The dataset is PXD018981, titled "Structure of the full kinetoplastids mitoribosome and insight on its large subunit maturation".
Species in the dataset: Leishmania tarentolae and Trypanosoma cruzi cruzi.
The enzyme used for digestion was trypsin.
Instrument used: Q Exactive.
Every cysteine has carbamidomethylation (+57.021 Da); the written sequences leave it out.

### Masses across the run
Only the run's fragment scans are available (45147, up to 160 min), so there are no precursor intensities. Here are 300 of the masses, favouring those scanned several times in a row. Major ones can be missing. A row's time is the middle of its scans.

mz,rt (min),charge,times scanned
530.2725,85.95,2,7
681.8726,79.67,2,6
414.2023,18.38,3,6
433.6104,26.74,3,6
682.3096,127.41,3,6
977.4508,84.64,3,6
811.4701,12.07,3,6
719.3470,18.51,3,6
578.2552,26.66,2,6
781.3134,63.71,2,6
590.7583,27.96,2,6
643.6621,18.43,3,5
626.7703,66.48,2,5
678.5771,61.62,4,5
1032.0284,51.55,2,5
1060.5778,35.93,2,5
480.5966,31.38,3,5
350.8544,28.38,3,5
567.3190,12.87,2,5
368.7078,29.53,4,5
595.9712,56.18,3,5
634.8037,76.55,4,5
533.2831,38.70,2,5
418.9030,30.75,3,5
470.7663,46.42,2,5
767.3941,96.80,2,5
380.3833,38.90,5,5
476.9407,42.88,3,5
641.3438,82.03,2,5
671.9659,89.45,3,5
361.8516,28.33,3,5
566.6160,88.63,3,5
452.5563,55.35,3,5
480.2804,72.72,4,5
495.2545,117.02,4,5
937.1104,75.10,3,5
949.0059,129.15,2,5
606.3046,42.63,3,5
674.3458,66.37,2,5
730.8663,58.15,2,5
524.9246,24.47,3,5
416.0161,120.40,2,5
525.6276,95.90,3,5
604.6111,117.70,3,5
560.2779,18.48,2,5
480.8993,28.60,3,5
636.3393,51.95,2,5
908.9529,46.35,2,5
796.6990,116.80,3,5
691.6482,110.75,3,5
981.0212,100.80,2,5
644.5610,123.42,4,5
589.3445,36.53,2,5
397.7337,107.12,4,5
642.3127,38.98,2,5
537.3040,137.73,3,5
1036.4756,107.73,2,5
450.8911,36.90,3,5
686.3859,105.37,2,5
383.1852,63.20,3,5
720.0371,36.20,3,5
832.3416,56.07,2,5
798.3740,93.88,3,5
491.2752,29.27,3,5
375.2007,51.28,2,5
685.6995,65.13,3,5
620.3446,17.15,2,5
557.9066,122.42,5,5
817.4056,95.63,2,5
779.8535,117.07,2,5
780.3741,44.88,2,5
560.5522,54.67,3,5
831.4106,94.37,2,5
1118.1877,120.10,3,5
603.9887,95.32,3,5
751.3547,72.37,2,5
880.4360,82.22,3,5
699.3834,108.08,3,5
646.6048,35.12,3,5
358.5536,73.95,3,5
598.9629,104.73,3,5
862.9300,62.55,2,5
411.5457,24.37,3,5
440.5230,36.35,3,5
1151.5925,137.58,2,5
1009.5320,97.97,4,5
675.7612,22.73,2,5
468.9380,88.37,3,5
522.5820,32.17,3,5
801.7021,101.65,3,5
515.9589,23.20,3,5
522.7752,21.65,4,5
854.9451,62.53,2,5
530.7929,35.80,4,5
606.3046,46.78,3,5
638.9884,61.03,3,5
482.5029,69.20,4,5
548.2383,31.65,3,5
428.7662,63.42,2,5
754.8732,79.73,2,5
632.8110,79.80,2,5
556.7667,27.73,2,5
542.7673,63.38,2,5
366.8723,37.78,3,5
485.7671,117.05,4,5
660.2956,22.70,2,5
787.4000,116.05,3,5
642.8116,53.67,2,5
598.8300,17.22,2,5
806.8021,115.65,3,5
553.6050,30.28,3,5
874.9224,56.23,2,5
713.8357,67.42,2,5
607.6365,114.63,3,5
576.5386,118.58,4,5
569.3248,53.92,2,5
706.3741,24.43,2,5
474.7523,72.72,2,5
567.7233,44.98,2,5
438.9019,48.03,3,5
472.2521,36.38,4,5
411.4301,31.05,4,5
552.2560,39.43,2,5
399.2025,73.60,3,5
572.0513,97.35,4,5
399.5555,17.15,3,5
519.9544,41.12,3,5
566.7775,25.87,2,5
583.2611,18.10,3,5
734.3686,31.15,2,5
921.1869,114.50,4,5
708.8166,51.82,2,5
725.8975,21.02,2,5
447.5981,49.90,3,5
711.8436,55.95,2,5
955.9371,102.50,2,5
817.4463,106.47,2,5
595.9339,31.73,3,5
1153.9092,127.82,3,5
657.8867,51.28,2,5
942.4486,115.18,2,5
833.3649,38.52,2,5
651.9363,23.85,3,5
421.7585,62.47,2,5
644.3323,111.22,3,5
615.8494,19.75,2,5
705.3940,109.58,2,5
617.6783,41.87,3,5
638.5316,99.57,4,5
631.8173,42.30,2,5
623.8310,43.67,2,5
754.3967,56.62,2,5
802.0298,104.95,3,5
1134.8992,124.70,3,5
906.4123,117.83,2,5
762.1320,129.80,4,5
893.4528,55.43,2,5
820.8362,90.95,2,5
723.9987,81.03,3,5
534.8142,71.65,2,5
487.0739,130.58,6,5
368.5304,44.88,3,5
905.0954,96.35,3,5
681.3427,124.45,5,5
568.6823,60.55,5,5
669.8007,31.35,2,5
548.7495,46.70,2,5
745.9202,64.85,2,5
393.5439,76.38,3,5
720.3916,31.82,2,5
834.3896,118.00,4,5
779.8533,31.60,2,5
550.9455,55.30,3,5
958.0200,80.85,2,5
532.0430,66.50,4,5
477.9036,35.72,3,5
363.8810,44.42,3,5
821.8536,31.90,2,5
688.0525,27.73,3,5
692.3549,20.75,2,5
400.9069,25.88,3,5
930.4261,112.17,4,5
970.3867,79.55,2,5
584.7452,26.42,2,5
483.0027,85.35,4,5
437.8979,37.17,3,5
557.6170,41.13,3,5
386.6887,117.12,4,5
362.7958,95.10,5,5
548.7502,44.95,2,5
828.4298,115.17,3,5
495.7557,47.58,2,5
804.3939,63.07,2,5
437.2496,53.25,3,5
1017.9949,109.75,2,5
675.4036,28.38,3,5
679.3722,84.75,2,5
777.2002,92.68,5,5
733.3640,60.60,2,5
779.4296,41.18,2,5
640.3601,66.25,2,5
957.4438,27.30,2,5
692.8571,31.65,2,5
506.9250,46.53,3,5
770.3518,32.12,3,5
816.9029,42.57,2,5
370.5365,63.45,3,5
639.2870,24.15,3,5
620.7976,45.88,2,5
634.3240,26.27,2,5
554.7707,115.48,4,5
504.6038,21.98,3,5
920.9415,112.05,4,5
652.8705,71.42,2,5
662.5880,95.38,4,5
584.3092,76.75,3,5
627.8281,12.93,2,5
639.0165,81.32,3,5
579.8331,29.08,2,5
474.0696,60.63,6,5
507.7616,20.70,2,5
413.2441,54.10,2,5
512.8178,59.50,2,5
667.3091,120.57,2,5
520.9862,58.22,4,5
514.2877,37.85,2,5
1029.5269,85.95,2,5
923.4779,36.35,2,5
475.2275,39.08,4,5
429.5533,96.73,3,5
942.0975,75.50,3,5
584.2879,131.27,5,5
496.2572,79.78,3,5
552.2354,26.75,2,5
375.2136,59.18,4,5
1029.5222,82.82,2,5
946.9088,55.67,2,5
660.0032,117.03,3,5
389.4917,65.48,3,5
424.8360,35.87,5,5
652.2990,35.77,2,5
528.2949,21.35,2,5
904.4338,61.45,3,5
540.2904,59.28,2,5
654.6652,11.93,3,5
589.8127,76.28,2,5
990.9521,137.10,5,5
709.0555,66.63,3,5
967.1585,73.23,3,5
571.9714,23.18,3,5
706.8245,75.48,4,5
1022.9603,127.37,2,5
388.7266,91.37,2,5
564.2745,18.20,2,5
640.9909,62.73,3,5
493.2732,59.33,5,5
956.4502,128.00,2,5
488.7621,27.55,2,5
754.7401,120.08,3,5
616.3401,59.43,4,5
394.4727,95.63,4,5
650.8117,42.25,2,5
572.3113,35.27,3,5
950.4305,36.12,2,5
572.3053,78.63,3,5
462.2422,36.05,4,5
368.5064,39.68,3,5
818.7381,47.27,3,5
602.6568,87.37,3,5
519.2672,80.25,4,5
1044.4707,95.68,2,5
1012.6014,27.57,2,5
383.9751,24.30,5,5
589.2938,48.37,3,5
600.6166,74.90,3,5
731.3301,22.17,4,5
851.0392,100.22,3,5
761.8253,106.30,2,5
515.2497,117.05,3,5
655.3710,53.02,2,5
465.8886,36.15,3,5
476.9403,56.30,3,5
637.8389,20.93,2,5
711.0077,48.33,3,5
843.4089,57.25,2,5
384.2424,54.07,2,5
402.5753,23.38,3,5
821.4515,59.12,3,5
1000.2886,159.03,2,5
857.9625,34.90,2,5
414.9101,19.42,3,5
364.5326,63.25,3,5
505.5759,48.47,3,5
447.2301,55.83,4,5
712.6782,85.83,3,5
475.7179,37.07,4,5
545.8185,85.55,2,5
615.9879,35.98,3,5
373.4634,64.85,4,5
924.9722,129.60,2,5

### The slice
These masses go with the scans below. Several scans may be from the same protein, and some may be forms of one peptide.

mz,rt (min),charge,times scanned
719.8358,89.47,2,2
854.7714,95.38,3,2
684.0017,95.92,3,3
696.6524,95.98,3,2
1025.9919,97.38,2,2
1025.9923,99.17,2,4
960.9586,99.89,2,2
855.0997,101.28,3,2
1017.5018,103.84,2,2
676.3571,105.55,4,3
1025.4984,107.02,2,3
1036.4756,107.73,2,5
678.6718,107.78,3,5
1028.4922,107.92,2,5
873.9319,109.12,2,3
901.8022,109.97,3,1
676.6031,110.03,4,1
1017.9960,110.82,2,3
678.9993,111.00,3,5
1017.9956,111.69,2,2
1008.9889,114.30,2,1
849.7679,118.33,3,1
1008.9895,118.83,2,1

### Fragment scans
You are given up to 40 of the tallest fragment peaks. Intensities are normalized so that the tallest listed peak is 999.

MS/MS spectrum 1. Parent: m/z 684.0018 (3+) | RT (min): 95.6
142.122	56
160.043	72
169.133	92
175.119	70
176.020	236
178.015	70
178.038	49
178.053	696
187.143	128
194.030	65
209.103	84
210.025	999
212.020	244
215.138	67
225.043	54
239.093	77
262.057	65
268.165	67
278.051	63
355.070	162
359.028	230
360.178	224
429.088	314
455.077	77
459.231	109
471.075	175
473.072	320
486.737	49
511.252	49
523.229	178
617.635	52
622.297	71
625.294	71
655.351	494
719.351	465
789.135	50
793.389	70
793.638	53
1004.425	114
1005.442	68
Peaks accounted for:
175.119: y1 +R
523.229: y4 +SNM(ox)
622.297: y5 +V
719.351: y6 +P
360.178: y6++
215.138: b2 +LT
459.231: y4-CH4SO
655.351: y6-CH4SO
187.143: a2
Likeliest peptide: LTPAVNENYTDIPVSNM(ox)R
Estimated probability: 90%
Other contenders: none in contention

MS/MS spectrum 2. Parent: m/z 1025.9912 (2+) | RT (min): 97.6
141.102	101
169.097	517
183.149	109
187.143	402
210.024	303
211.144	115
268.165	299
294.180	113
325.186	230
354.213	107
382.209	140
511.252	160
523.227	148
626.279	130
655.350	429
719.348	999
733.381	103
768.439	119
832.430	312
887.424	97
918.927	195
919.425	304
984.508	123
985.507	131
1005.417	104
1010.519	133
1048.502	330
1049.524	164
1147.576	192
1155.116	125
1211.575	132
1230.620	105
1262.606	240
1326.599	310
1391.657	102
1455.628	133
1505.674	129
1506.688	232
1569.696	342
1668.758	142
Peaks accounted for:
523.227: y4
719.348: y6 +PV
832.430: y7 +I
1048.502: y9 +TD
1211.575: y10 +Y
1326.599: y11 +N(deam)
1455.628: y12 +E
1569.696: y13 +N
1668.758: y14 +V
918.927: y16++ +PA
655.350: y6-CH4SO
768.439: y7-CH4SO
984.508: y9-CH4SO
1147.576: y10-CH4SO
1262.606: y11-CH4SO
1505.674: y13-CH4SO
294.180: b3-H2O
187.143: a2
141.102: int. PA-CO
169.097: int. PA
183.149: int. IP-CO
211.144: int. IP
268.165: int. PAV
382.209: int. PAVN
511.252: int. PAVNE
626.279: int. PAVNEN(deam)
919.425: y16++ 13C
985.507: y9-CH4SO 13C
1506.688: y13-CH4SO 13C
Likeliest peptide: LTPAVNEN(deam)YTDIPVSNM(ox)R
Estimated probability: 99%
Other contenders: none in contention

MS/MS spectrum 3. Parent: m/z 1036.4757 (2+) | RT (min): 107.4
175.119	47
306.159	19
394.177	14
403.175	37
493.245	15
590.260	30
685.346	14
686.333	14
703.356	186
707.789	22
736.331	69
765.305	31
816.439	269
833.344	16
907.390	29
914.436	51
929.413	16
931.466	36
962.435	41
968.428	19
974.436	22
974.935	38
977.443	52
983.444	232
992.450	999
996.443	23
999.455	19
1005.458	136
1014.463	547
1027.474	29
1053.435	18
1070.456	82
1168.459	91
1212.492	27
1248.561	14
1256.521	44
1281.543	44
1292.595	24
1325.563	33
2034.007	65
Peaks accounted for:
175.119: y1 +R
306.159: y2 +M
703.356: y6
816.439: y7 +I
931.466: y8 +D
929.413: y16++
1256.521: b11
403.175: y3-NH3
685.346: y6-H2O
686.333: y6-NH3
914.436: y8-NH3
1292.595: y11-NH3
1027.474: parent-H2O++
Likeliest peptide: LTPAVNENYTDIPVSNMR plus a calcium ion in place of two protons (+37.947 Da), site not determined
Estimated probability: 40%
Other contenders: none in contention

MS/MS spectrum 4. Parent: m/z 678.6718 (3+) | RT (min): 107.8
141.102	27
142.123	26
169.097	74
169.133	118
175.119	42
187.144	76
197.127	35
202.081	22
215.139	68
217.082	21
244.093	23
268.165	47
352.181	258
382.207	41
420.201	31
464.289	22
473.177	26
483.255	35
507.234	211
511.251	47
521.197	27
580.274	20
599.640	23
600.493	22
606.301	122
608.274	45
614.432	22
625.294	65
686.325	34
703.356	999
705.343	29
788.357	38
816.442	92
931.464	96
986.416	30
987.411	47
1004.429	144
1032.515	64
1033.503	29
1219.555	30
Relative to scan 1, this peptide measures about 15.99 Da lighter. Shared peaks include scan 1's b2 and y1. Shifted by that mass, divided by the ion's charge: that scan's y4 to 507.234, y5 to 606.301, y6 to 703.356, y6++ to 352.181.
Peaks accounted for:
175.119: y1 +R
420.201: y3 +NM
507.234: y4 +S
606.301: y5 +V
703.356: y6 +P
352.181: y6++
816.442: y7 +I
931.464: y8 +D
1032.515: y9 +T
215.139: b2 +LT
686.325: y6-NH3
197.127: b2-H2O
464.289: b5-H2O
187.144: a2
141.102: int. PA-CO
169.097: int. PA
202.081: int. SN
217.082: int. TD
244.093: int. NE
268.165: int. PAV
382.207: int. PAVN
511.251: int. PAVNE
521.197: int. NENY
625.294: int. PAVNEN
Likeliest peptide: LTPAVNENYTDIPVSNMR
Estimated probability: 99%
Other contenders: none in contention

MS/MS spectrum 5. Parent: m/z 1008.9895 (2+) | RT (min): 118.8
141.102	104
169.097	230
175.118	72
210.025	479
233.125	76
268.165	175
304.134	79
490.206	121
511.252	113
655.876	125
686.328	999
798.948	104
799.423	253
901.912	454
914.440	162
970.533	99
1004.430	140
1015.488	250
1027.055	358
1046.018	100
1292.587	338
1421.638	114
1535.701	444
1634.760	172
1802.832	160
Against scan 4, the neutral mass is about 17.03 Da lighter. Recurring here: scan 4's y1. Moved by the same mass: that scan's y4 to 490.206, y6 to 686.328, y7 to 799.423, y8 to 914.440, y9 to 1015.488.
Peaks accounted for:
175.118: y1 +R
490.206: y4 +SN(-nh3)M
686.328: y6 +PV
799.423: y7 +I
914.440: y8 +D
1015.488: y9 +T
1292.587: y11 +NY
1421.638: y12 +E
1535.701: y13 +N
1634.760: y14 +V
1802.832: y16 +PA
901.912: y16++
141.102: int. PA-CO
169.097: int. PA
268.165: int. PAV
511.252: int. PAVNE
Likeliest peptide: LTPAVNENYTDIPVSN(-nh3)MR
Estimated probability: 70%
Other contenders: none in contention

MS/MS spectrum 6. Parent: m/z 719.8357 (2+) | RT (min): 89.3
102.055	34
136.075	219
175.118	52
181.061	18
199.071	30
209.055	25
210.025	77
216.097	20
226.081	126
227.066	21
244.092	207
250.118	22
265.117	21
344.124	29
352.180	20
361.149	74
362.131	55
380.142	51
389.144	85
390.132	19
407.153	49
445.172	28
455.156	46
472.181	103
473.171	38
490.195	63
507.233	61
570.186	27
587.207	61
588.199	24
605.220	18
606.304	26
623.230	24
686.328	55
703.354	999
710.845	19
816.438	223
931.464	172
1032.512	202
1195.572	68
Compared with scan 4, this peptide measures about 595.34 Da lighter. The peaks in common include that scan's y1, y4, y5, y6, y6++, y7, y8 and y9.
Peaks accounted for:
175.118: y1 +R
507.233: y4 +SNM
606.304: y5 +V
703.354: y6 +P
352.180: y6++
816.438: y7 +I
931.464: y8 +D
1032.512: y9 +T
1195.572: y10 +Y
244.092: b2 +EN
407.153: b3 +Y
623.230: b5 +TD
686.328: y6-NH3
226.081: b2-H2O
227.066: b2-NH3
389.144: b3-H2O
390.132: b3-NH3
490.195: b4-H2O
605.220: b5-H2O
102.055: a1
216.097: a2
265.117: int. YT
362.131: int. YTD-H2O
380.142: int. YTD
136.075: imm(Y)
Likeliest peptide: ENYTDIPVSNMR
Estimated probability: 99%
Other contenders: none in contention

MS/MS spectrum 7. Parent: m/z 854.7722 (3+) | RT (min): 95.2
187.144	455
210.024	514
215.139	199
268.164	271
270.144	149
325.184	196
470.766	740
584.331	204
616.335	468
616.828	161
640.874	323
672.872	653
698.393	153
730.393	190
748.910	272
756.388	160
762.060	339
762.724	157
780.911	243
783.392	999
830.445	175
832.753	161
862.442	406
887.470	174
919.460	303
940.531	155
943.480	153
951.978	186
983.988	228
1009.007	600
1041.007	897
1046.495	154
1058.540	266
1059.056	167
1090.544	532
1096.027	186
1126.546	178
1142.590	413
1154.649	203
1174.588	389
Peaks accounted for:
616.335: y11++
672.872: y12++ +I
730.393: y13++ +D
780.911: y14++ +T
862.442: y15++ +Y
919.460: y16++ +N
983.988: y17++ +E
1041.007: y18++ +N
1090.544: y19++ +V
1174.588: y21++ +PA
783.392: y21+++
215.139: b2 +LT
584.331: y11-CH4SO++
640.874: y12-CH4SO++
698.393: y13-CH4SO++
748.910: y14-CH4SO++
830.445: y15-CH4SO++
887.470: y16-CH4SO++
1009.007: y18-CH4SO++
1058.540: y19-CH4SO++
1142.590: y21-CH4SO++
187.144: a2
268.164: int. PAV
270.144: int. TPA
Likeliest peptide: LTPAVNENYTDIPVSNM(ox)RATIAR
Estimated probability: 90%
Other contenders: none in contention

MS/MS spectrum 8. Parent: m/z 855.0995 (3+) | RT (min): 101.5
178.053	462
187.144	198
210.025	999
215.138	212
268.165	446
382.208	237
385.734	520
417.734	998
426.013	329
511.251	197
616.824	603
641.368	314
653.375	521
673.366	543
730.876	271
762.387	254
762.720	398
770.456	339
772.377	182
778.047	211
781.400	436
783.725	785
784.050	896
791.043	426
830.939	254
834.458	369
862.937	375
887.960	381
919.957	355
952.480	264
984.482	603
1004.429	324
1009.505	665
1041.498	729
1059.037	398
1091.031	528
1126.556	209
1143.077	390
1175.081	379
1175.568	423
Compared with scan 7, the neutral mass is about 0.98 Da heavier. Recurring here: scan 7's b2. Moved by the same mass, divided by the ion's charge: scan 7's y11++ to 616.824, y12++ to 673.366, y13++ to 730.876, y14++ to 781.400, y15++ to 862.937.
Peaks accounted for:
834.458: y7
417.734: y7++
616.824: y11++
673.366: y12++ +I
730.876: y13++ +D
781.400: y14++ +T
862.937: y15++ +Y
919.957: y16++ +N
984.482: y17++ +E
1041.498: y18++ +N
1091.031: y19++ +V
1126.556: y20++ +A
1175.081: y21++ +P
783.725: y21+++
215.138: b2 +LT
385.734: y7-CH4SO++
641.368: y12-CH4SO++
830.939: y15-CH4SO++
887.960: y16-CH4SO++
952.480: y17-CH4SO++
1009.505: y18-CH4SO++
1059.037: y19-CH4SO++
1143.077: y21-CH4SO++
187.144: a2
268.165: int. PAV
382.208: int. PAVN
511.251: int. PAVNE
Likeliest peptide: LTPAVNENYTDIPVSN(deam)M(ox)RATIAR
Estimated probability: 98%
Other contenders: none in contention

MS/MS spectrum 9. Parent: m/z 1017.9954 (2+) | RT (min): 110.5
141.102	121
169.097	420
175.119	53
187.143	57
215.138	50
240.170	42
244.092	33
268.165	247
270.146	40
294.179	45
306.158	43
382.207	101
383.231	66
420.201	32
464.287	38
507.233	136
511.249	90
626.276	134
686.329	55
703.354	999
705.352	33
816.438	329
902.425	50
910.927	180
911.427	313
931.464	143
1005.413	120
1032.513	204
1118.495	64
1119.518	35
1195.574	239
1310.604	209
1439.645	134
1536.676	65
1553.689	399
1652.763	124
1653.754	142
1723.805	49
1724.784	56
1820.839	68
Against scan 4, this peptide measures about 0.98 Da heavier. The peaks in common include that scan's b2, y1, y3, y4, y6, y7, y8 and y9.
Peaks accounted for:
175.119: y1 +R
306.158: y2 +M
420.201: y3 +N
507.233: y4 +S
703.354: y6 +PV
816.438: y7 +I
931.464: y8 +D
1032.513: y9 +T
1195.574: y10 +Y
1310.604: y11 +N(deam)
1439.645: y12 +E
1553.689: y13 +N
1652.763: y14 +V
1723.805: y15 +A
1820.839: y16 +P
910.927: y16++
215.138: b2 +LT
383.231: b4 +PA
686.329: y6-NH3
294.179: b3-H2O
464.287: b5-H2O
187.143: a2
141.102: int. PA-CO
169.097: int. PA
244.092: int. NE
268.165: int. PAV
270.146: int. TPA
382.207: int. PAVN
511.249: int. PAVNE
626.276: int. PAVNEN(deam)
911.427: y16++ 13C
1653.754: y14 13C
Likeliest peptide: LTPAVNEN(deam)YTDIPVSNMR
Estimated probability: 99%
Other contenders: none in contention

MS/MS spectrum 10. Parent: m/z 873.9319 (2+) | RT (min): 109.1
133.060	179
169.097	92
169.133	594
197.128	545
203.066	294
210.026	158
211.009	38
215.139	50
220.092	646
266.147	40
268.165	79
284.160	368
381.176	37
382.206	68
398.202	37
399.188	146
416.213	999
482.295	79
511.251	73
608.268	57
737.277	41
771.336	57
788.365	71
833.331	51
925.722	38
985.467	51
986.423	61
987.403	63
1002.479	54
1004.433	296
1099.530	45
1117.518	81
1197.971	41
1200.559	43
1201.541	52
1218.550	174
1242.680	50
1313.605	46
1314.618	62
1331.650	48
Against scan 4, this peptide measures about 287.14 Da lighter. The peaks in common include that scan's b2. Shifted by that mass: that scan's y3 to 133.060 (y1 here), y4 to 220.092 (y2 here), y6 to 416.213 (y4 here).
Peaks accounted for:
133.060: y1 +N
220.092: y2 +S
416.213: y4 +PV
215.139: b2 +LT
482.295: b5 +PAV
1002.479: b9
1218.550: b11 +TD
1331.650: b12 +I
203.066: y2-NH3
398.202: y4-H2O
399.188: y4-NH3
197.128: b2-H2O
985.467: b9-NH3
1200.559: b11-H2O
1201.541: b11-NH3
1314.618: b12-NH3
169.097: int. PA
266.147: int. PVS-H2O
268.165: int. PAV
284.160: int. PVS
382.206: int. PAVN
511.251: int. PAVNE
Likeliest peptide: LTPAVNENYTDIPVSN
Estimated probability: 90%
Other contenders: none in contention

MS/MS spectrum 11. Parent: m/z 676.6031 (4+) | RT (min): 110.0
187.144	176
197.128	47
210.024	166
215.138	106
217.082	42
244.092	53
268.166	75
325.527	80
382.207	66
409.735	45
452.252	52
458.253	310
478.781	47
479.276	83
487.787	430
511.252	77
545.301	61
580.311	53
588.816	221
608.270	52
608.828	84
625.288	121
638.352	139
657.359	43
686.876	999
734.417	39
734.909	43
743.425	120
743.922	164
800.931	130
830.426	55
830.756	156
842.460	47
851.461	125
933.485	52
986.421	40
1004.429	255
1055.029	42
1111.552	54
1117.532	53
Compared with scan 8, the neutral mass is about 140.11 Da heavier. The peaks in common include that scan's b2. Shifted by that mass, divided by the ion's charge: that scan's y7++ to 487.787 (y8++ here), y11++ to 686.876 (y12++ here), y12++ to 743.425 (y13++ here), y13++ to 800.931 (y14++ here), y14++ to 851.461 (y15++ here).
Peaks accounted for:
487.787: y8++
325.527: y8+++
545.301: y9++ +N(deam)
588.816: y10++ +S
638.352: y11++ +V
686.876: y12++ +P
458.253: y12+++
743.425: y13++ +I
800.931: y14++ +D
851.461: y15++ +T
1111.552: y19++
830.426: y22+++ +PAV
215.138: b2 +LT
478.781: y8-H2O++
479.276: y8-NH3++
580.311: y10-NH3++
734.417: y13-H2O++
734.909: y13-NH3++
842.460: y15-H2O++
197.128: b2-H2O
187.144: a2
217.082: int. TD
244.092: int. NE
268.166: int. PAV
382.207: int. PAVN
511.252: int. PAVNE
743.922: y13++ 13C
830.756: y22+++ 13C
Likeliest peptide: LTPAVNENYTDIPVSN(deam)MRATIARR
Estimated probability: 90%
Other contenders: none in contention

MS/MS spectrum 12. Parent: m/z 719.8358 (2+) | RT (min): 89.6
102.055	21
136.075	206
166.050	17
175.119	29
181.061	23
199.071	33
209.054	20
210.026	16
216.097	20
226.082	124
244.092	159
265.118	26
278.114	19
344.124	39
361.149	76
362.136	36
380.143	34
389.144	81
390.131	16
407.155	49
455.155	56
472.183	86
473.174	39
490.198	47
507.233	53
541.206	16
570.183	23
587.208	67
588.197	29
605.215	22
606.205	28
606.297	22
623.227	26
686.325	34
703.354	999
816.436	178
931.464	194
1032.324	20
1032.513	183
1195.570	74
The same precursor as scan 6 and at about the same time. The peaks in common include that scan's y1, y4, y5, y6, y7, y8, y9 and y10.
Peaks accounted for:
175.119: y1 +R
507.233: y4 +SNM
606.297: y5 +V
703.354: y6 +P
816.436: y7 +I
931.464: y8 +D
1032.513: y9 +T
1195.570: y10 +Y
244.092: b2 +EN
407.155: b3 +Y
623.227: b5 +TD
686.325: y6-NH3
226.082: b2-H2O
389.144: b3-H2O
390.131: b3-NH3
605.215: b5-H2O
606.205: b5-NH3
102.055: a1
216.097: a2
265.118: int. YT
278.114: int. NY
362.136: int. YTD-H2O
380.143: int. YTD
136.075: imm(Y)
Likeliest peptide: ENYTDIPVSNMR
Estimated probability: 99%
Other contenders: none in contention

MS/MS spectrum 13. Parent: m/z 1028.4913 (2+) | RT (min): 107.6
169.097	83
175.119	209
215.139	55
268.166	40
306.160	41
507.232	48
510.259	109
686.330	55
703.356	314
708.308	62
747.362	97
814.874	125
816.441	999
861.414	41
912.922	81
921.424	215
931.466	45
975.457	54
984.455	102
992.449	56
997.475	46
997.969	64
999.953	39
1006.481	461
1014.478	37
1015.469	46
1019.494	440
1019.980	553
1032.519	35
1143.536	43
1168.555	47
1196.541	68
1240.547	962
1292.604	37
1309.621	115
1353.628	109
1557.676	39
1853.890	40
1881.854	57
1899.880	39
Against scan 4, the neutral mass is about 21.97 Da heavier. The peaks in common include that scan's b2, y1, y4, y6, y7, y8 and y9.
Peaks accounted for:
175.119: y1 +R
306.160: y2 +M
507.232: y4 +SN
703.356: y6 +PV
816.441: y7 +I
931.466: y8 +D
1032.519: y9 +T
1309.621: y11 +NY
921.424: y16++
215.139: b2 +LT
747.362: b7
861.414: b8 +N
1240.547: b11 +YTD
1353.628: b12 +I
1881.854: b17
686.330: y6-NH3
1292.604: y11-NH3
1557.676: y13-NH3
912.922: y16-NH3++
1019.494: parent-H2O++
1019.980: parent-NH3++
169.097: int. PA
268.166: int. PAV
Likeliest peptide: LTPAVNENYTDIPVSNMR plus a sodium ion in place of a proton (+21.982 Da), site not determined
Estimated probability: 90%
Other contenders: none in contention

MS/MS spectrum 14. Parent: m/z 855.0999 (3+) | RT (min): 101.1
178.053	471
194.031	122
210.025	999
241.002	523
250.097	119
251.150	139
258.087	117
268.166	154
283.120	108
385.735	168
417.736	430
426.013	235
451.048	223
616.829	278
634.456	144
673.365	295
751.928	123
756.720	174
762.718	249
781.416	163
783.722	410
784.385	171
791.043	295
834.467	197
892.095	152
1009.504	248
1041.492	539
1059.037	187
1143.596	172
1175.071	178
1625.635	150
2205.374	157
Same precursor as scan 8 and at about the same time. Shared peaks include scan 8's y7, y7++, y11++, y12++, y14++, y18++, y21++ and y21+++.
Peaks accounted for:
834.467: y7
417.736: y7++
616.829: y11++
673.365: y12++ +I
781.416: y14++ +TD
1041.492: y18++
1175.071: y21++ +PAV
783.722: y21+++
385.735: y7-CH4SO++
1009.504: y18-CH4SO++
268.166: int. PAV
Likeliest peptide: LTPAVNENYTDIPVSN(deam)M(ox)RATIAR
Estimated probability: 90%
Other contenders: none in contention

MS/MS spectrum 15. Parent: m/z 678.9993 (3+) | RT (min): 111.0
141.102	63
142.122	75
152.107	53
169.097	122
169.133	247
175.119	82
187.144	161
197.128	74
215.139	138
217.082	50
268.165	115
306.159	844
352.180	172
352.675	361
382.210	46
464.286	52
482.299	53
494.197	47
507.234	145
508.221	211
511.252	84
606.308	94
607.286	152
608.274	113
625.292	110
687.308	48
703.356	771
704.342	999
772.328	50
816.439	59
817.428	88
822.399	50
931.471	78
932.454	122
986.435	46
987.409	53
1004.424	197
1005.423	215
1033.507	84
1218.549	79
Same neutral mass as scan 9, at another charge. A modification may sit on another residue here, which would move the fragments between the two sites. Shared peaks include that scan's b2, y1 and y2.
Peaks accounted for:
175.119: y1 +R
306.159: y2 +M
508.221: y4 +SN(deam)
607.286: y5 +V
704.342: y6 +P
352.675: y6++
817.428: y7 +I
932.454: y8 +D
1033.507: y9 +T
215.139: b2 +LT
482.299: b5 +PAV
1218.549: b11
687.308: y6-NH3
197.128: b2-H2O
464.286: b5-H2O
822.399: b8-NH3
187.144: a2
141.102: int. PA-CO
169.097: int. PA
217.082: int. TD
268.165: int. PAV
382.210: int. PAVN
511.252: int. PAVNE
625.292: int. PAVNEN
Likeliest peptide: LTPAVNENYTDIPVSN(deam)MR
Estimated probability: 98%
Other contenders: none in contention

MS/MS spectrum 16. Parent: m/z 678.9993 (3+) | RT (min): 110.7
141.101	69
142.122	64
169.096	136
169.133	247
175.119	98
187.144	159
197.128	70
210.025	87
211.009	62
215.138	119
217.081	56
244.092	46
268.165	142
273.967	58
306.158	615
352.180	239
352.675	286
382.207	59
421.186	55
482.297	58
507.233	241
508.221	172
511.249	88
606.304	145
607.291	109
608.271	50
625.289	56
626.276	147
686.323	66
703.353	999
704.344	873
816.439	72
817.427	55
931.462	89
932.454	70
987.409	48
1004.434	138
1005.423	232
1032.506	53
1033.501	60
The same precursor as scan 15 and at about the same time. Shared peaks include scan 15's y2, y4, y5, y6, y6++, y7, y8 and y9.
Peaks accounted for:
175.119: y1 +R
306.158: y2 +M
421.186: y3 +N(deam)
508.221: y4 +S
607.291: y5 +V
704.344: y6 +P
352.675: y6++
817.427: y7 +I
932.454: y8 +D
1033.501: y9 +T
215.138: b2 +LT
482.297: b5 +PAV
686.323: y6-H2O
197.128: b2-H2O
187.144: a2
141.101: int. PA-CO
169.096: int. PA
217.081: int. TD
244.092: int. NE
268.165: int. PAV
382.207: int. PAVN
511.249: int. PAVNE
Likeliest peptide: LTPAVNENYTDIPVSN(deam)MR
Estimated probability: 99%
Other contenders: none in contention

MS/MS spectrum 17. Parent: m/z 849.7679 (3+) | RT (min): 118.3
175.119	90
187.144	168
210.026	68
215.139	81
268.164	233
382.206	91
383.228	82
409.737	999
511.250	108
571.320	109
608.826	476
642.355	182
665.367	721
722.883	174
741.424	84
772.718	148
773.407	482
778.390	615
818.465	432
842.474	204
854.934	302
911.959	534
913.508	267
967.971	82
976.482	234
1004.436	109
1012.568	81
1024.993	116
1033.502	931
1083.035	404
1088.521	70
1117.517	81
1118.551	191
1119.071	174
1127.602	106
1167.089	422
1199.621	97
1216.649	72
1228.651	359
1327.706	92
Against scan 8, this peptide measures about 15.99 Da lighter. The peaks in common include scan 8's b2. Moved by the same mass, divided by the ion's charge: scan 8's y7 to 818.465, y7++ to 409.737, y11++ to 608.826, y12++ to 665.367, y13++ to 722.883.
Peaks accounted for:
175.119: y1 +R
818.465: y7
409.737: y7++
1216.649: y11
608.826: y11++
665.367: y12++ +I
722.883: y13++ +D
773.407: y14++ +T
854.934: y15++ +Y
911.959: y16++ +N
976.482: y17++ +E
1033.502: y18++ +N
1083.035: y19++ +V
1118.551: y20++ +A
1167.089: y21++ +P
778.390: y21+++
215.139: b2 +LT
383.228: b4 +PA
1199.621: y11-NH3
967.971: y17-NH3++
1024.993: y18-NH3++
187.144: a2
268.164: int. PAV
382.206: int. PAVN
511.250: int. PAVNE
Likeliest peptide: LTPAVNENYTDIPVSN(deam)MRATIAR
Estimated probability: 99%
Other contenders: none in contention

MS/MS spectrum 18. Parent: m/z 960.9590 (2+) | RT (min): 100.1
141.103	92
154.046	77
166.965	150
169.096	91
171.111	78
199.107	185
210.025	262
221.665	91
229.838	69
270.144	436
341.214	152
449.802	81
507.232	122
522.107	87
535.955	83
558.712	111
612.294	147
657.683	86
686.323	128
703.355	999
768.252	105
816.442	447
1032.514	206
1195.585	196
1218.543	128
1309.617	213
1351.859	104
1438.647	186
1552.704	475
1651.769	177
Against scan 4, this peptide measures about 113.09 Da lighter. Shared peaks include scan 4's y4, y6, y7 and y9.
Peaks accounted for:
507.232: y4
703.355: y6 +PV
816.442: y7 +I
1032.514: y9 +TD
1195.585: y10 +Y
1309.617: y11 +N
1438.647: y12 +E
1552.704: y13 +N
1651.769: y14 +V
199.107: b2 +TP
270.144: b3 +A
612.294: b6 +VNE
1218.543: b11
686.323: y6-NH3
171.111: a2
141.103: int. PA-CO
169.096: int. PA
Likeliest peptide: TPAVNENYTDIPVSNMR
Estimated probability: 99%
Other contenders: none in contention

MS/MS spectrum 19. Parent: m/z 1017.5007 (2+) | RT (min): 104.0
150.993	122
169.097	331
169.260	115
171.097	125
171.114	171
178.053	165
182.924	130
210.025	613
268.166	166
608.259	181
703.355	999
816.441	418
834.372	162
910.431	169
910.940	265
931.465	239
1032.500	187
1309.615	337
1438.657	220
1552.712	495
The same neutral mass as scan 4, in a different charge state, but 4 min earlier. The peaks in common include scan 4's y6, y7, y8 and y9.
Peaks accounted for:
703.355: y6
816.441: y7 +I
931.465: y8 +D
1032.500: y9 +T
1309.615: y11 +NY
1438.657: y12 +E
1552.712: y13 +N
910.431: y16++ +PAV
169.097: int. PA
171.114: int. AV
268.166: int. PAV
910.940: y16++ 13C
Likeliest peptide: LTPAVNENYTDIPVSNMR
Estimated probability: 90%
Other contenders: none in contention

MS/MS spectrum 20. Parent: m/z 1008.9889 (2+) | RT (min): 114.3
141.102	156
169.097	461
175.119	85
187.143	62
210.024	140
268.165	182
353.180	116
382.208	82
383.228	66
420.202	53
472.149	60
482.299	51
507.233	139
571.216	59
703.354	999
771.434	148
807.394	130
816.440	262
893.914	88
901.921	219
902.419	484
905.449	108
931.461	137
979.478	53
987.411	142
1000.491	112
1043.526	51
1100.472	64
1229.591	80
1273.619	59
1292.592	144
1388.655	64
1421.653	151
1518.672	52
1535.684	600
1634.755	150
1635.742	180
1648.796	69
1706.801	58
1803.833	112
Relative to scan 19, this peptide measures about 17.02 Da lighter. Shared peaks include scan 19's y6, y7 and y8. Shifted by that mass, divided by the ion's charge: scan 19's y11 to 1292.592, y13 to 1535.684, y16++ to 901.921.
Peaks accounted for:
175.119: y1 +R
420.202: y3 +NM
507.233: y4 +S
703.354: y6 +PV
816.440: y7 +I
931.461: y8 +D
1292.592: y11 +N(-nh3)YT
1535.684: y13 +NE
1634.755: y14 +V
901.921: y16++ +PA
383.228: b4
482.299: b5 +V
187.143: a2
141.102: int. PA-CO
169.097: int. PA
268.165: int. PAV
382.208: int. PAVN
Likeliest peptide: LTPAVNEN(-nh3)YTDIPVSNMR
Estimated probability: 70%
Other contenders: none in contention

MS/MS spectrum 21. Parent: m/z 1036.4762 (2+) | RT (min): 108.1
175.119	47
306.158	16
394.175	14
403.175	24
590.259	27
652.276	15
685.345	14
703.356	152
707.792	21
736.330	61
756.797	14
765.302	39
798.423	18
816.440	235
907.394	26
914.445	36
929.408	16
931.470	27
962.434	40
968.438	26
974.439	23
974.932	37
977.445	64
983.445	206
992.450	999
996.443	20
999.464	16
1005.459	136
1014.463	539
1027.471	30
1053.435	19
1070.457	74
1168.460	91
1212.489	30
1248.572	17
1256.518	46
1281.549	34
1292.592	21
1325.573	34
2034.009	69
Peaks accounted for:
175.119: y1 +R
306.158: y2 +M
703.356: y6
816.440: y7 +I
931.470: y8 +D
929.408: y16++
1256.518: b11
403.175: y3-NH3
685.345: y6-H2O
798.423: y7-H2O
914.445: y8-NH3
1292.592: y11-NH3
1027.471: parent-H2O++
Likeliest peptide: LTPAVNENYTDIPVSNMR with a calcium ion in place of two protons (+37.947 Da) (unlocalised)
Estimated probability: 40%
Other contenders: none in contention

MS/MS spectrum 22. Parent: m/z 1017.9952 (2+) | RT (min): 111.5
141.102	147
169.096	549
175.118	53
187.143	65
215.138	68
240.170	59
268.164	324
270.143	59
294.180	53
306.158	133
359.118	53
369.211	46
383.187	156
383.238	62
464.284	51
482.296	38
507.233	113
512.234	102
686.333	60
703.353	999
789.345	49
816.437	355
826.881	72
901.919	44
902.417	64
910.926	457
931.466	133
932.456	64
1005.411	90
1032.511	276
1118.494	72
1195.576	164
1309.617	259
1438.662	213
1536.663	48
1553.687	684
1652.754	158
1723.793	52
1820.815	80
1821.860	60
The same neutral mass as scan 15, in a different charge state. A modification may sit on another residue here, which would move the fragments between the two sites. Shared peaks include scan 15's b2, b5, y1 and y2.
Peaks accounted for:
175.118: y1 +R
306.158: y2 +M
507.233: y4 +SN
703.353: y6 +PV
816.437: y7 +I
931.466: y8 +D
1032.511: y9 +T
1195.576: y10 +Y
1309.617: y11 +N
1438.662: y12 +E
1553.687: y13 +N(deam)
1652.754: y14 +V
826.881: y14++
1723.793: y15 +A
910.926: y16++ +P
215.138: b2 +LT
482.296: b5 +PAV
686.333: y6-NH3
1536.663: y13-NH3
901.919: y16-H2O++
902.417: y16-NH3++
294.180: b3-H2O
464.284: b5-H2O
187.143: a2
141.102: int. PA-CO
169.096: int. PA
268.164: int. PAV
270.143: int. TPA
359.118: int. N(deam)EN
369.211: int. TPAV
512.234: int. PAVN(deam)E
Likeliest peptide: LTPAVN(deam)ENYTDIPVSNMR
Estimated probability: 99%
Other contenders: none in contention

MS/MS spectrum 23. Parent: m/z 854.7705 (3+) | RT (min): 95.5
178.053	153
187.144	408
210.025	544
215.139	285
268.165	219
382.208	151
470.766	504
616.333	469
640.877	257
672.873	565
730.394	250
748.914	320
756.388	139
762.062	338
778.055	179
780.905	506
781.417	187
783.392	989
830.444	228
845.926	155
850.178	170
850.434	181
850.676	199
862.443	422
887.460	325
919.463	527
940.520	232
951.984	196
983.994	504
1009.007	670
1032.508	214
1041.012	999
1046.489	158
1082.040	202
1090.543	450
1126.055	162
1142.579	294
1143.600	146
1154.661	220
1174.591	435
Same precursor as scan 7 and at about the same time. Shared peaks include scan 7's y14++, y15++, y16++, y17++, y18++, y19++, y21++ and y21+++.
Peaks accounted for:
616.333: y11++
672.873: y12++ +I
730.394: y13++ +D
780.905: y14++ +T
862.443: y15++ +Y
919.463: y16++ +N
983.994: y17++ +E
1041.012: y18++ +N
1090.543: y19++ +V
1126.055: y20++ +A
1174.591: y21++ +P
783.392: y21+++
215.139: b2 +LT
640.877: y12-CH4SO++
748.914: y14-CH4SO++
830.444: y15-CH4SO++
887.460: y16-CH4SO++
951.984: y17-CH4SO++
1009.007: y18-CH4SO++
1032.508: y18-NH3++
1082.040: y19-NH3++
187.144: a2
268.165: int. PAV
382.208: int. PAVN
Likeliest peptide: LTPAVNENYTDIPVSNM(ox)RATIAR
Estimated probability: 99%
Other contenders: none in contention

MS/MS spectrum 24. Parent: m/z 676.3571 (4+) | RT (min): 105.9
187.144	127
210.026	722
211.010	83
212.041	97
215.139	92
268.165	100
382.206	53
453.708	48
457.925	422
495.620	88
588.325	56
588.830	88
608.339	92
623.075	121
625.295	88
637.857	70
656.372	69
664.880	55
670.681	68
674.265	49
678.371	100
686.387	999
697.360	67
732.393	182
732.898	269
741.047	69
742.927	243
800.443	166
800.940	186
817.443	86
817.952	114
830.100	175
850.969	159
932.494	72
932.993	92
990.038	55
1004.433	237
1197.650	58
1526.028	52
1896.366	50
Against scan 11, this peptide measures about 0.98 Da lighter. The peaks in common include that scan's b2. Shifted by that mass, divided by the ion's charge: that scan's y10++ to 588.325, y11++ to 637.857, y12++ to 686.387, y12+++ to 457.925, y13++ to 742.927.
Peaks accounted for:
588.325: y10++
637.857: y11++ +V
686.387: y12++ +P
457.925: y12+++
742.927: y13++ +I
495.620: y13+++
800.443: y14++ +D
850.969: y15++ +T
932.494: y16++ +Y
741.047: y19+++ +NEN
830.100: y22+++ +PAV
215.139: b2 +LT
187.144: a2
268.165: int. PAV
382.206: int. PAVN
625.295: int. PAVNEN
800.940: y14++ 13C
932.993: y16++ 13C
Likeliest peptide: LTPAVNENYTDIPVSNMRATIARR
Estimated probability: 90%
Other contenders: none in contention

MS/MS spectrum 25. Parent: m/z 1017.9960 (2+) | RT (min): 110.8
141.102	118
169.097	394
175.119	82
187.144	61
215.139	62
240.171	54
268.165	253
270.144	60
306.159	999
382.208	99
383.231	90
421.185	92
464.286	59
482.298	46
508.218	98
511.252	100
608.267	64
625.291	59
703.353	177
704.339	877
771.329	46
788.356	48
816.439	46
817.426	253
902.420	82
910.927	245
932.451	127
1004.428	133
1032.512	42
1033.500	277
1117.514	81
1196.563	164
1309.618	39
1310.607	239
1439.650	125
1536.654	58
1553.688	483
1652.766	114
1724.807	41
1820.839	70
Same precursor as scan 9 and at about the same time. A modification may sit on another residue here, which would move the fragments between the two sites. Shared peaks include scan 9's y1, y2, y11, y12, y13, y14, y16 and y16++.
Peaks accounted for:
175.119: y1 +R
306.159: y2 +M
421.185: y3 +N(deam)
508.218: y4 +S
704.339: y6 +PV
817.426: y7 +I
932.451: y8 +D
1033.500: y9 +T
1196.563: y10 +Y
1310.607: y11 +N
1439.650: y12 +E
1553.688: y13 +N
1652.766: y14 +V
1820.839: y16 +PA
910.927: y16++
215.139: b2 +LT
383.231: b4 +PA
482.298: b5 +V
1536.654: y13-NH3
902.420: y16-NH3++
464.286: b5-H2O
187.144: a2
141.102: int. PA-CO
169.097: int. PA
268.165: int. PAV
270.144: int. TPA
382.208: int. PAVN
511.252: int. PAVNE
625.291: int. PAVNEN
Likeliest peptide: LTPAVNENYTDIPVSN(deam)MR
Estimated probability: 99%
Other contenders: none in contention

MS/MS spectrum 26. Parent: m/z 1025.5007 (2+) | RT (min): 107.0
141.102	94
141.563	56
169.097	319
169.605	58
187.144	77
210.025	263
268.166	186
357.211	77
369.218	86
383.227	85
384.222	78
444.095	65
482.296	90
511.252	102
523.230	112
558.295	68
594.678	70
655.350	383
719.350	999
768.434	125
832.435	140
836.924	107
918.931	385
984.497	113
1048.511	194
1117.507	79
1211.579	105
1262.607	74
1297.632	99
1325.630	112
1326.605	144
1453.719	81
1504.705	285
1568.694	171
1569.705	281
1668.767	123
Against scan 2, this peptide measures about 0.98 Da lighter. The peaks in common include that scan's y4, y6, y7, y9 and y10. Shifted by that mass: that scan's y11 to 1325.630, y13 to 1568.694.
Peaks accounted for:
523.230: y4
719.350: y6 +PV
832.435: y7 +I
1048.511: y9 +TD
1211.579: y10 +Y
1325.630: y11 +N
1568.694: y13 +NE
383.227: b4
482.296: b5 +V
558.295: y5-CH4SO
655.350: y6-CH4SO
768.434: y7-CH4SO
1504.705: y13-CH4SO
187.144: a2
268.166: int. PAV
511.252: int. PAVNE
1569.705: y13 13C
Likeliest peptide: LTPAVNENYTDIPVSNM(ox)R
Estimated probability: 90%
Other contenders: none in contention

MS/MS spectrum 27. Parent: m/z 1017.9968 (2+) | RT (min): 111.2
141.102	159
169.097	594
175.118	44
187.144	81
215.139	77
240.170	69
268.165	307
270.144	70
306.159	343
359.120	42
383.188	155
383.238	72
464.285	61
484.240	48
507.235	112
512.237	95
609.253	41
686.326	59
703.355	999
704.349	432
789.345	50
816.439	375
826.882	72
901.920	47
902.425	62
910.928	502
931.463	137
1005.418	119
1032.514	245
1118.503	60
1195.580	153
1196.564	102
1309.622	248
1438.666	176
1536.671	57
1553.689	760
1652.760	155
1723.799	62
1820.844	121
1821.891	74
Same precursor as scan 25 and at about the same time. A modification may sit on another residue here, which would move the fragments between the two sites. Shared peaks include that scan's b2, y1, y2, y13, y14, y16 and y16++.
Peaks accounted for:
175.118: y1 +R
306.159: y2 +M
507.235: y4 +SN
703.355: y6 +PV
816.439: y7 +I
931.463: y8 +D
1032.514: y9 +T
1195.580: y10 +Y
1309.622: y11 +N
1438.666: y12 +E
1553.689: y13 +N(deam)
1652.760: y14 +V
826.882: y14++
1723.799: y15 +A
1820.844: y16 +P
910.928: y16++
215.139: b2 +LT
686.326: y6-NH3
1536.671: y13-NH3
901.920: y16-H2O++
464.285: b5-H2O
187.144: a2
141.102: int. PA-CO
169.097: int. PA
268.165: int. PAV
270.144: int. TPA
359.120: int. N(deam)EN
512.237: int. PAVN(deam)E
902.425: y16-H2O++ 13C
Likeliest peptide: LTPAVN(deam)ENYTDIPVSNMR
Estimated probability: 99%
Other contenders: none in contention

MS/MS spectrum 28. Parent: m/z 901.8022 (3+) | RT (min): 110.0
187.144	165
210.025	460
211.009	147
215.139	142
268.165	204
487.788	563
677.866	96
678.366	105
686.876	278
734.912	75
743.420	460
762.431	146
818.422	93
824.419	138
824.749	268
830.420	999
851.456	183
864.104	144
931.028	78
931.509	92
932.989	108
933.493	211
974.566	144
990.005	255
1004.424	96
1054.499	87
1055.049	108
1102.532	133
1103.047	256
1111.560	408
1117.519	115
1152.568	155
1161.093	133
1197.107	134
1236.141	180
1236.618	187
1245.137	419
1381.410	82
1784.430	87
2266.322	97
The same neutral mass as scan 11, in a different charge state and at about the same time. Recurring here: that scan's b2, y8++, y12++, y13++, y15++, y19++ and y22+++.
Peaks accounted for:
974.566: y8
487.788: y8++
686.876: y12++
743.420: y13++ +I
851.456: y15++ +TD
932.989: y16++ +Y
990.005: y17++ +N
1111.560: y19++ +NE
1161.093: y20++ +V
1245.137: y22++ +PA
830.420: y22+++
864.104: y23+++ +T
215.139: b2 +LT
677.866: y12-H2O++
678.366: y12-NH3++
734.912: y13-NH3++
1103.047: y19-NH3++
1152.568: y20-NH3++
1236.141: y22-H2O++
1236.618: y22-NH3++
187.144: a2
268.165: int. PAV
933.493: y16++ 13C
Likeliest peptide: LTPAVNENYTDIPVSN(deam)MRATIARR
Estimated probability: 90%
Other contenders: none in contention

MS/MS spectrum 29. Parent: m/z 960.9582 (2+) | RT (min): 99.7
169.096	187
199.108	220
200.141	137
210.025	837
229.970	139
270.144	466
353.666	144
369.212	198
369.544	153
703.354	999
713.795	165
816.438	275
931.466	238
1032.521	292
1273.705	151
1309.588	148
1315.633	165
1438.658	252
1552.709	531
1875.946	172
Same precursor as scan 18 and at about the same time. The peaks in common include that scan's b2, b3, y6, y7, y9, y12 and y13.
Peaks accounted for:
703.354: y6
816.438: y7 +I
931.466: y8 +D
1032.521: y9 +T
1438.658: y12 +ENY
1552.709: y13 +N
199.108: b2 +TP
270.144: b3 +A
369.212: b4 +V
169.096: int. PA
Likeliest peptide: TPAVNENYTDIPVSNMR
Estimated probability: 99%
Other contenders: none in contention

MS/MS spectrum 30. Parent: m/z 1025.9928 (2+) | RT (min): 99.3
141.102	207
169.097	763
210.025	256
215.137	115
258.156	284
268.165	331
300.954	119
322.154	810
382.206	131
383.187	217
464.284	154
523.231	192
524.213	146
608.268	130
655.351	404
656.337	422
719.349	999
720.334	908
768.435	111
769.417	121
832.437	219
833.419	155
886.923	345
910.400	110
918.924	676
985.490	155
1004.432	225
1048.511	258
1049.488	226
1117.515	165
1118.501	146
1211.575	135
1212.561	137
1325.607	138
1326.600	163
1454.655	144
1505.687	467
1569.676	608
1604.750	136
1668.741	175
The same precursor as scan 2, but 2 min later. A modification may sit on another residue here, which would move the fragments between the two sites. Recurring here: that scan's y4, y6, y7, y9, y10, y13, y14 and y16++.
Peaks accounted for:
322.154: y2 +M(ox)R
523.231: y4 +SN
719.349: y6 +PV
832.437: y7 +I
1048.511: y9 +TD
1211.575: y10 +Y
1325.607: y11 +N
1454.655: y12 +E
1569.676: y13 +N(deam)
1668.741: y14 +V
918.924: y16++ +PA
215.137: b2 +LT
258.156: y2-CH4SO
655.351: y6-CH4SO
768.435: y7-CH4SO
1505.687: y13-CH4SO
1604.750: y14-CH4SO
886.923: y16-CH4SO++
910.400: y16-NH3++
464.284: b5-H2O
141.102: int. PA-CO
169.097: int. PA
268.165: int. PAV
1326.600: y11 13C
Likeliest peptide: LTPAVN(deam)ENYTDIPVSNM(ox)R
Estimated probability: 60%
Other contenders: LTPAVNENYTDIPVSN(deam)M(ox)R (confidence 35%)
The fragments leave the site open.

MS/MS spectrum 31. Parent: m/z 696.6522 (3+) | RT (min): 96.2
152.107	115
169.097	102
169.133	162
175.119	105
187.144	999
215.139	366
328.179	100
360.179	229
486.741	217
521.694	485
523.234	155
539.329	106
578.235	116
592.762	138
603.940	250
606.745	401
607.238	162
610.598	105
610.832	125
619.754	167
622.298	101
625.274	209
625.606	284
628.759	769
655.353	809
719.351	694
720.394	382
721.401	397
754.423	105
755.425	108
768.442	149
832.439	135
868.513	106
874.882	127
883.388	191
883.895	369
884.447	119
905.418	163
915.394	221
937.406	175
Peaks accounted for:
175.119: y1 +R
523.234: y4 +SNM(ox)
622.298: y5 +V
719.351: y6 +P
360.179: y6++
832.439: y7 +I
937.406: y16++
625.274: y16+++
215.139: b2 +LT
655.353: y6-CH4SO
328.179: y6-CH4SO++
187.144: a2
625.606: y16+++ 13C
Likeliest peptide: LTPAVNENYTDIPVSNM(ox)R with a calcium ion in place of two protons (+37.947 Da) (unlocalised)
Estimated probability: 40%
Other contenders: none in contention

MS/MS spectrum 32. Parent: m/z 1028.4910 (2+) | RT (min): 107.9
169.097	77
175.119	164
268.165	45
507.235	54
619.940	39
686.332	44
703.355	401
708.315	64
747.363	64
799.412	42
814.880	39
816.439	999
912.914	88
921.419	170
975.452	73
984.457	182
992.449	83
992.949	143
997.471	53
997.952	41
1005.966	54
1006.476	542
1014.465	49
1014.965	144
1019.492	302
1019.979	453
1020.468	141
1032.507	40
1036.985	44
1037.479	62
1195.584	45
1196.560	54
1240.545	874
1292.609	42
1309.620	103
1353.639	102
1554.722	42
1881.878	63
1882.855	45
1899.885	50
Peaks accounted for:
175.119: y1 +R
507.235: y4 +SNM
703.355: y6 +PV
816.439: y7 +I
1032.507: y9 +TD
1195.584: y10 +Y
1309.620: y11 +N
921.419: y16++
747.363: b7
1240.545: b11
1353.639: b12 +I
1881.878: b17
686.332: y6-NH3
799.412: y7-NH3
1292.609: y11-NH3
912.914: y16-NH3++
1019.492: parent-H2O++
1019.979: parent-NH3++
169.097: int. PA
268.165: int. PAV
Likeliest peptide: LTPAVNENYTDIPVSNMR + a sodium ion in place of a proton (+21.982 Da) (site open)
Estimated probability: 40%
Other contenders: none in contention

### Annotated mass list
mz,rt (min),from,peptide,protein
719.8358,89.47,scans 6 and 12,ENYTDIPVSNMR,dihydrolipoyllysine-residue acetyltransferase (A0A7J6Y4U5)
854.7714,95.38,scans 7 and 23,LTPAVNENYTDIPVSNM(ox)RATIAR,dihydrolipoyllysine-residue acetyltransferase (A0A7J6Y4U5)
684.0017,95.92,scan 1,LTPAVNENYTDIPVSNM(ox)R,dihydrolipoyllysine-residue acetyltransferase (A0A7J6Y4U5)
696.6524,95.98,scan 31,LTPAVNENYTDIPVSNM(ox)R with a calcium ion in place of two protons (+37.947 Da); the site is not settled (only a guess),"dihydrolipoyllysine-residue acetyltransferase (A0A7J6Y4U5), if the peptide is right"
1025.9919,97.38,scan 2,LTPAVNEN(deam)YTDIPVSNM(ox)R,dihydrolipoyllysine-residue acetyltransferase (A0A7J6Y4U5)
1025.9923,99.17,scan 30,LTPAVN(deam)ENYTDIPVSNM(ox)R (site uncertain),dihydrolipoyllysine-residue acetyltransferase (A0A7J6Y4U5)
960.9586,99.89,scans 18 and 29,TPAVNENYTDIPVSNMR,dihydrolipoyllysine-residue acetyltransferase (A0A7J6Y4U5)
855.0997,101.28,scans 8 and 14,LTPAVNENYTDIPVSN(deam)M(ox)RATIAR,dihydrolipoyllysine-residue acetyltransferase (A0A7J6Y4U5)
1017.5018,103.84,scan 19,LTPAVNENYTDIPVSNMR,dihydrolipoyllysine-residue acetyltransferase (A0A7J6Y4U5)
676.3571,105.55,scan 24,LTPAVNENYTDIPVSNMRATIARR,dihydrolipoyllysine-residue acetyltransferase (A0A7J6Y4U5)
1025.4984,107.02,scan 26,LTPAVNENYTDIPVSNM(ox)R,dihydrolipoyllysine-residue acetyltransferase (A0A7J6Y4U5)
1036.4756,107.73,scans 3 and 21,LTPAVNENYTDIPVSNMR with a calcium ion in place of two protons (+37.947 Da); the site is not settled (only a guess),"dihydrolipoyllysine-residue acetyltransferase (A0A7J6Y4U5), if the peptide is right"
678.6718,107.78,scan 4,LTPAVNENYTDIPVSNMR,dihydrolipoyllysine-residue acetyltransferase (A0A7J6Y4U5)
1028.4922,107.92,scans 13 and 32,LTPAVNENYTDIPVSNMR with a sodium ion in place of a proton (+21.982 Da); the site is not settled,dihydrolipoyllysine-residue acetyltransferase (A0A7J6Y4U5)
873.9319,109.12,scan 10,LTPAVNENYTDIPVSN,dihydrolipoyllysine-residue acetyltransferase (A0A7J6Y4U5)
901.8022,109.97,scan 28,LTPAVNENYTDIPVSN(deam)MRATIARR,dihydrolipoyllysine-residue acetyltransferase (A0A7J6Y4U5)
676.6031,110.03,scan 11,LTPAVNENYTDIPVSN(deam)MRATIARR,dihydrolipoyllysine-residue acetyltransferase (A0A7J6Y4U5)
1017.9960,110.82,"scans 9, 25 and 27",LTPAVNEN(deam)YTDIPVSNMR,dihydrolipoyllysine-residue acetyltransferase (A0A7J6Y4U5)
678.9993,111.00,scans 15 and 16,LTPAVNENYTDIPVSN(deam)MR,dihydrolipoyllysine-residue acetyltransferase (A0A7J6Y4U5)
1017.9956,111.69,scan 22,LTPAVN(deam)ENYTDIPVSNMR,dihydrolipoyllysine-residue acetyltransferase (A0A7J6Y4U5)
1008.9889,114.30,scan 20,LTPAVNEN(-nh3)YTDIPVSNMR (uncertain),"dihydrolipoyllysine-residue acetyltransferase (A0A7J6Y4U5), if the peptide is right"
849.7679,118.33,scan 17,LTPAVNENYTDIPVSN(deam)MRATIAR,dihydrolipoyllysine-residue acetyltransferase (A0A7J6Y4U5)
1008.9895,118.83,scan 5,LTPAVNENYTDIPVSN(-nh3)MR (uncertain),"dihydrolipoyllysine-residue acetyltransferase (A0A7J6Y4U5), if the peptide is right"

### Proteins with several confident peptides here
- Scans 1, 2, 4, 6, 7, 8, 9, 10, 11, 12, 13, 14, 15, 16, 17, 18, 19, 22, 23, 24, 25, 26, 27, 28, 29 and 30: 6 peptides of dihydrolipoyllysine-residue acetyltransferase (ECC02_005820, A0A7J6Y4U5, Trypanosoma cruzi). These scans cover residues 229-252 of its 471 residues. Scans 3, 5, 20, 21, 31 and 32 may belong here too.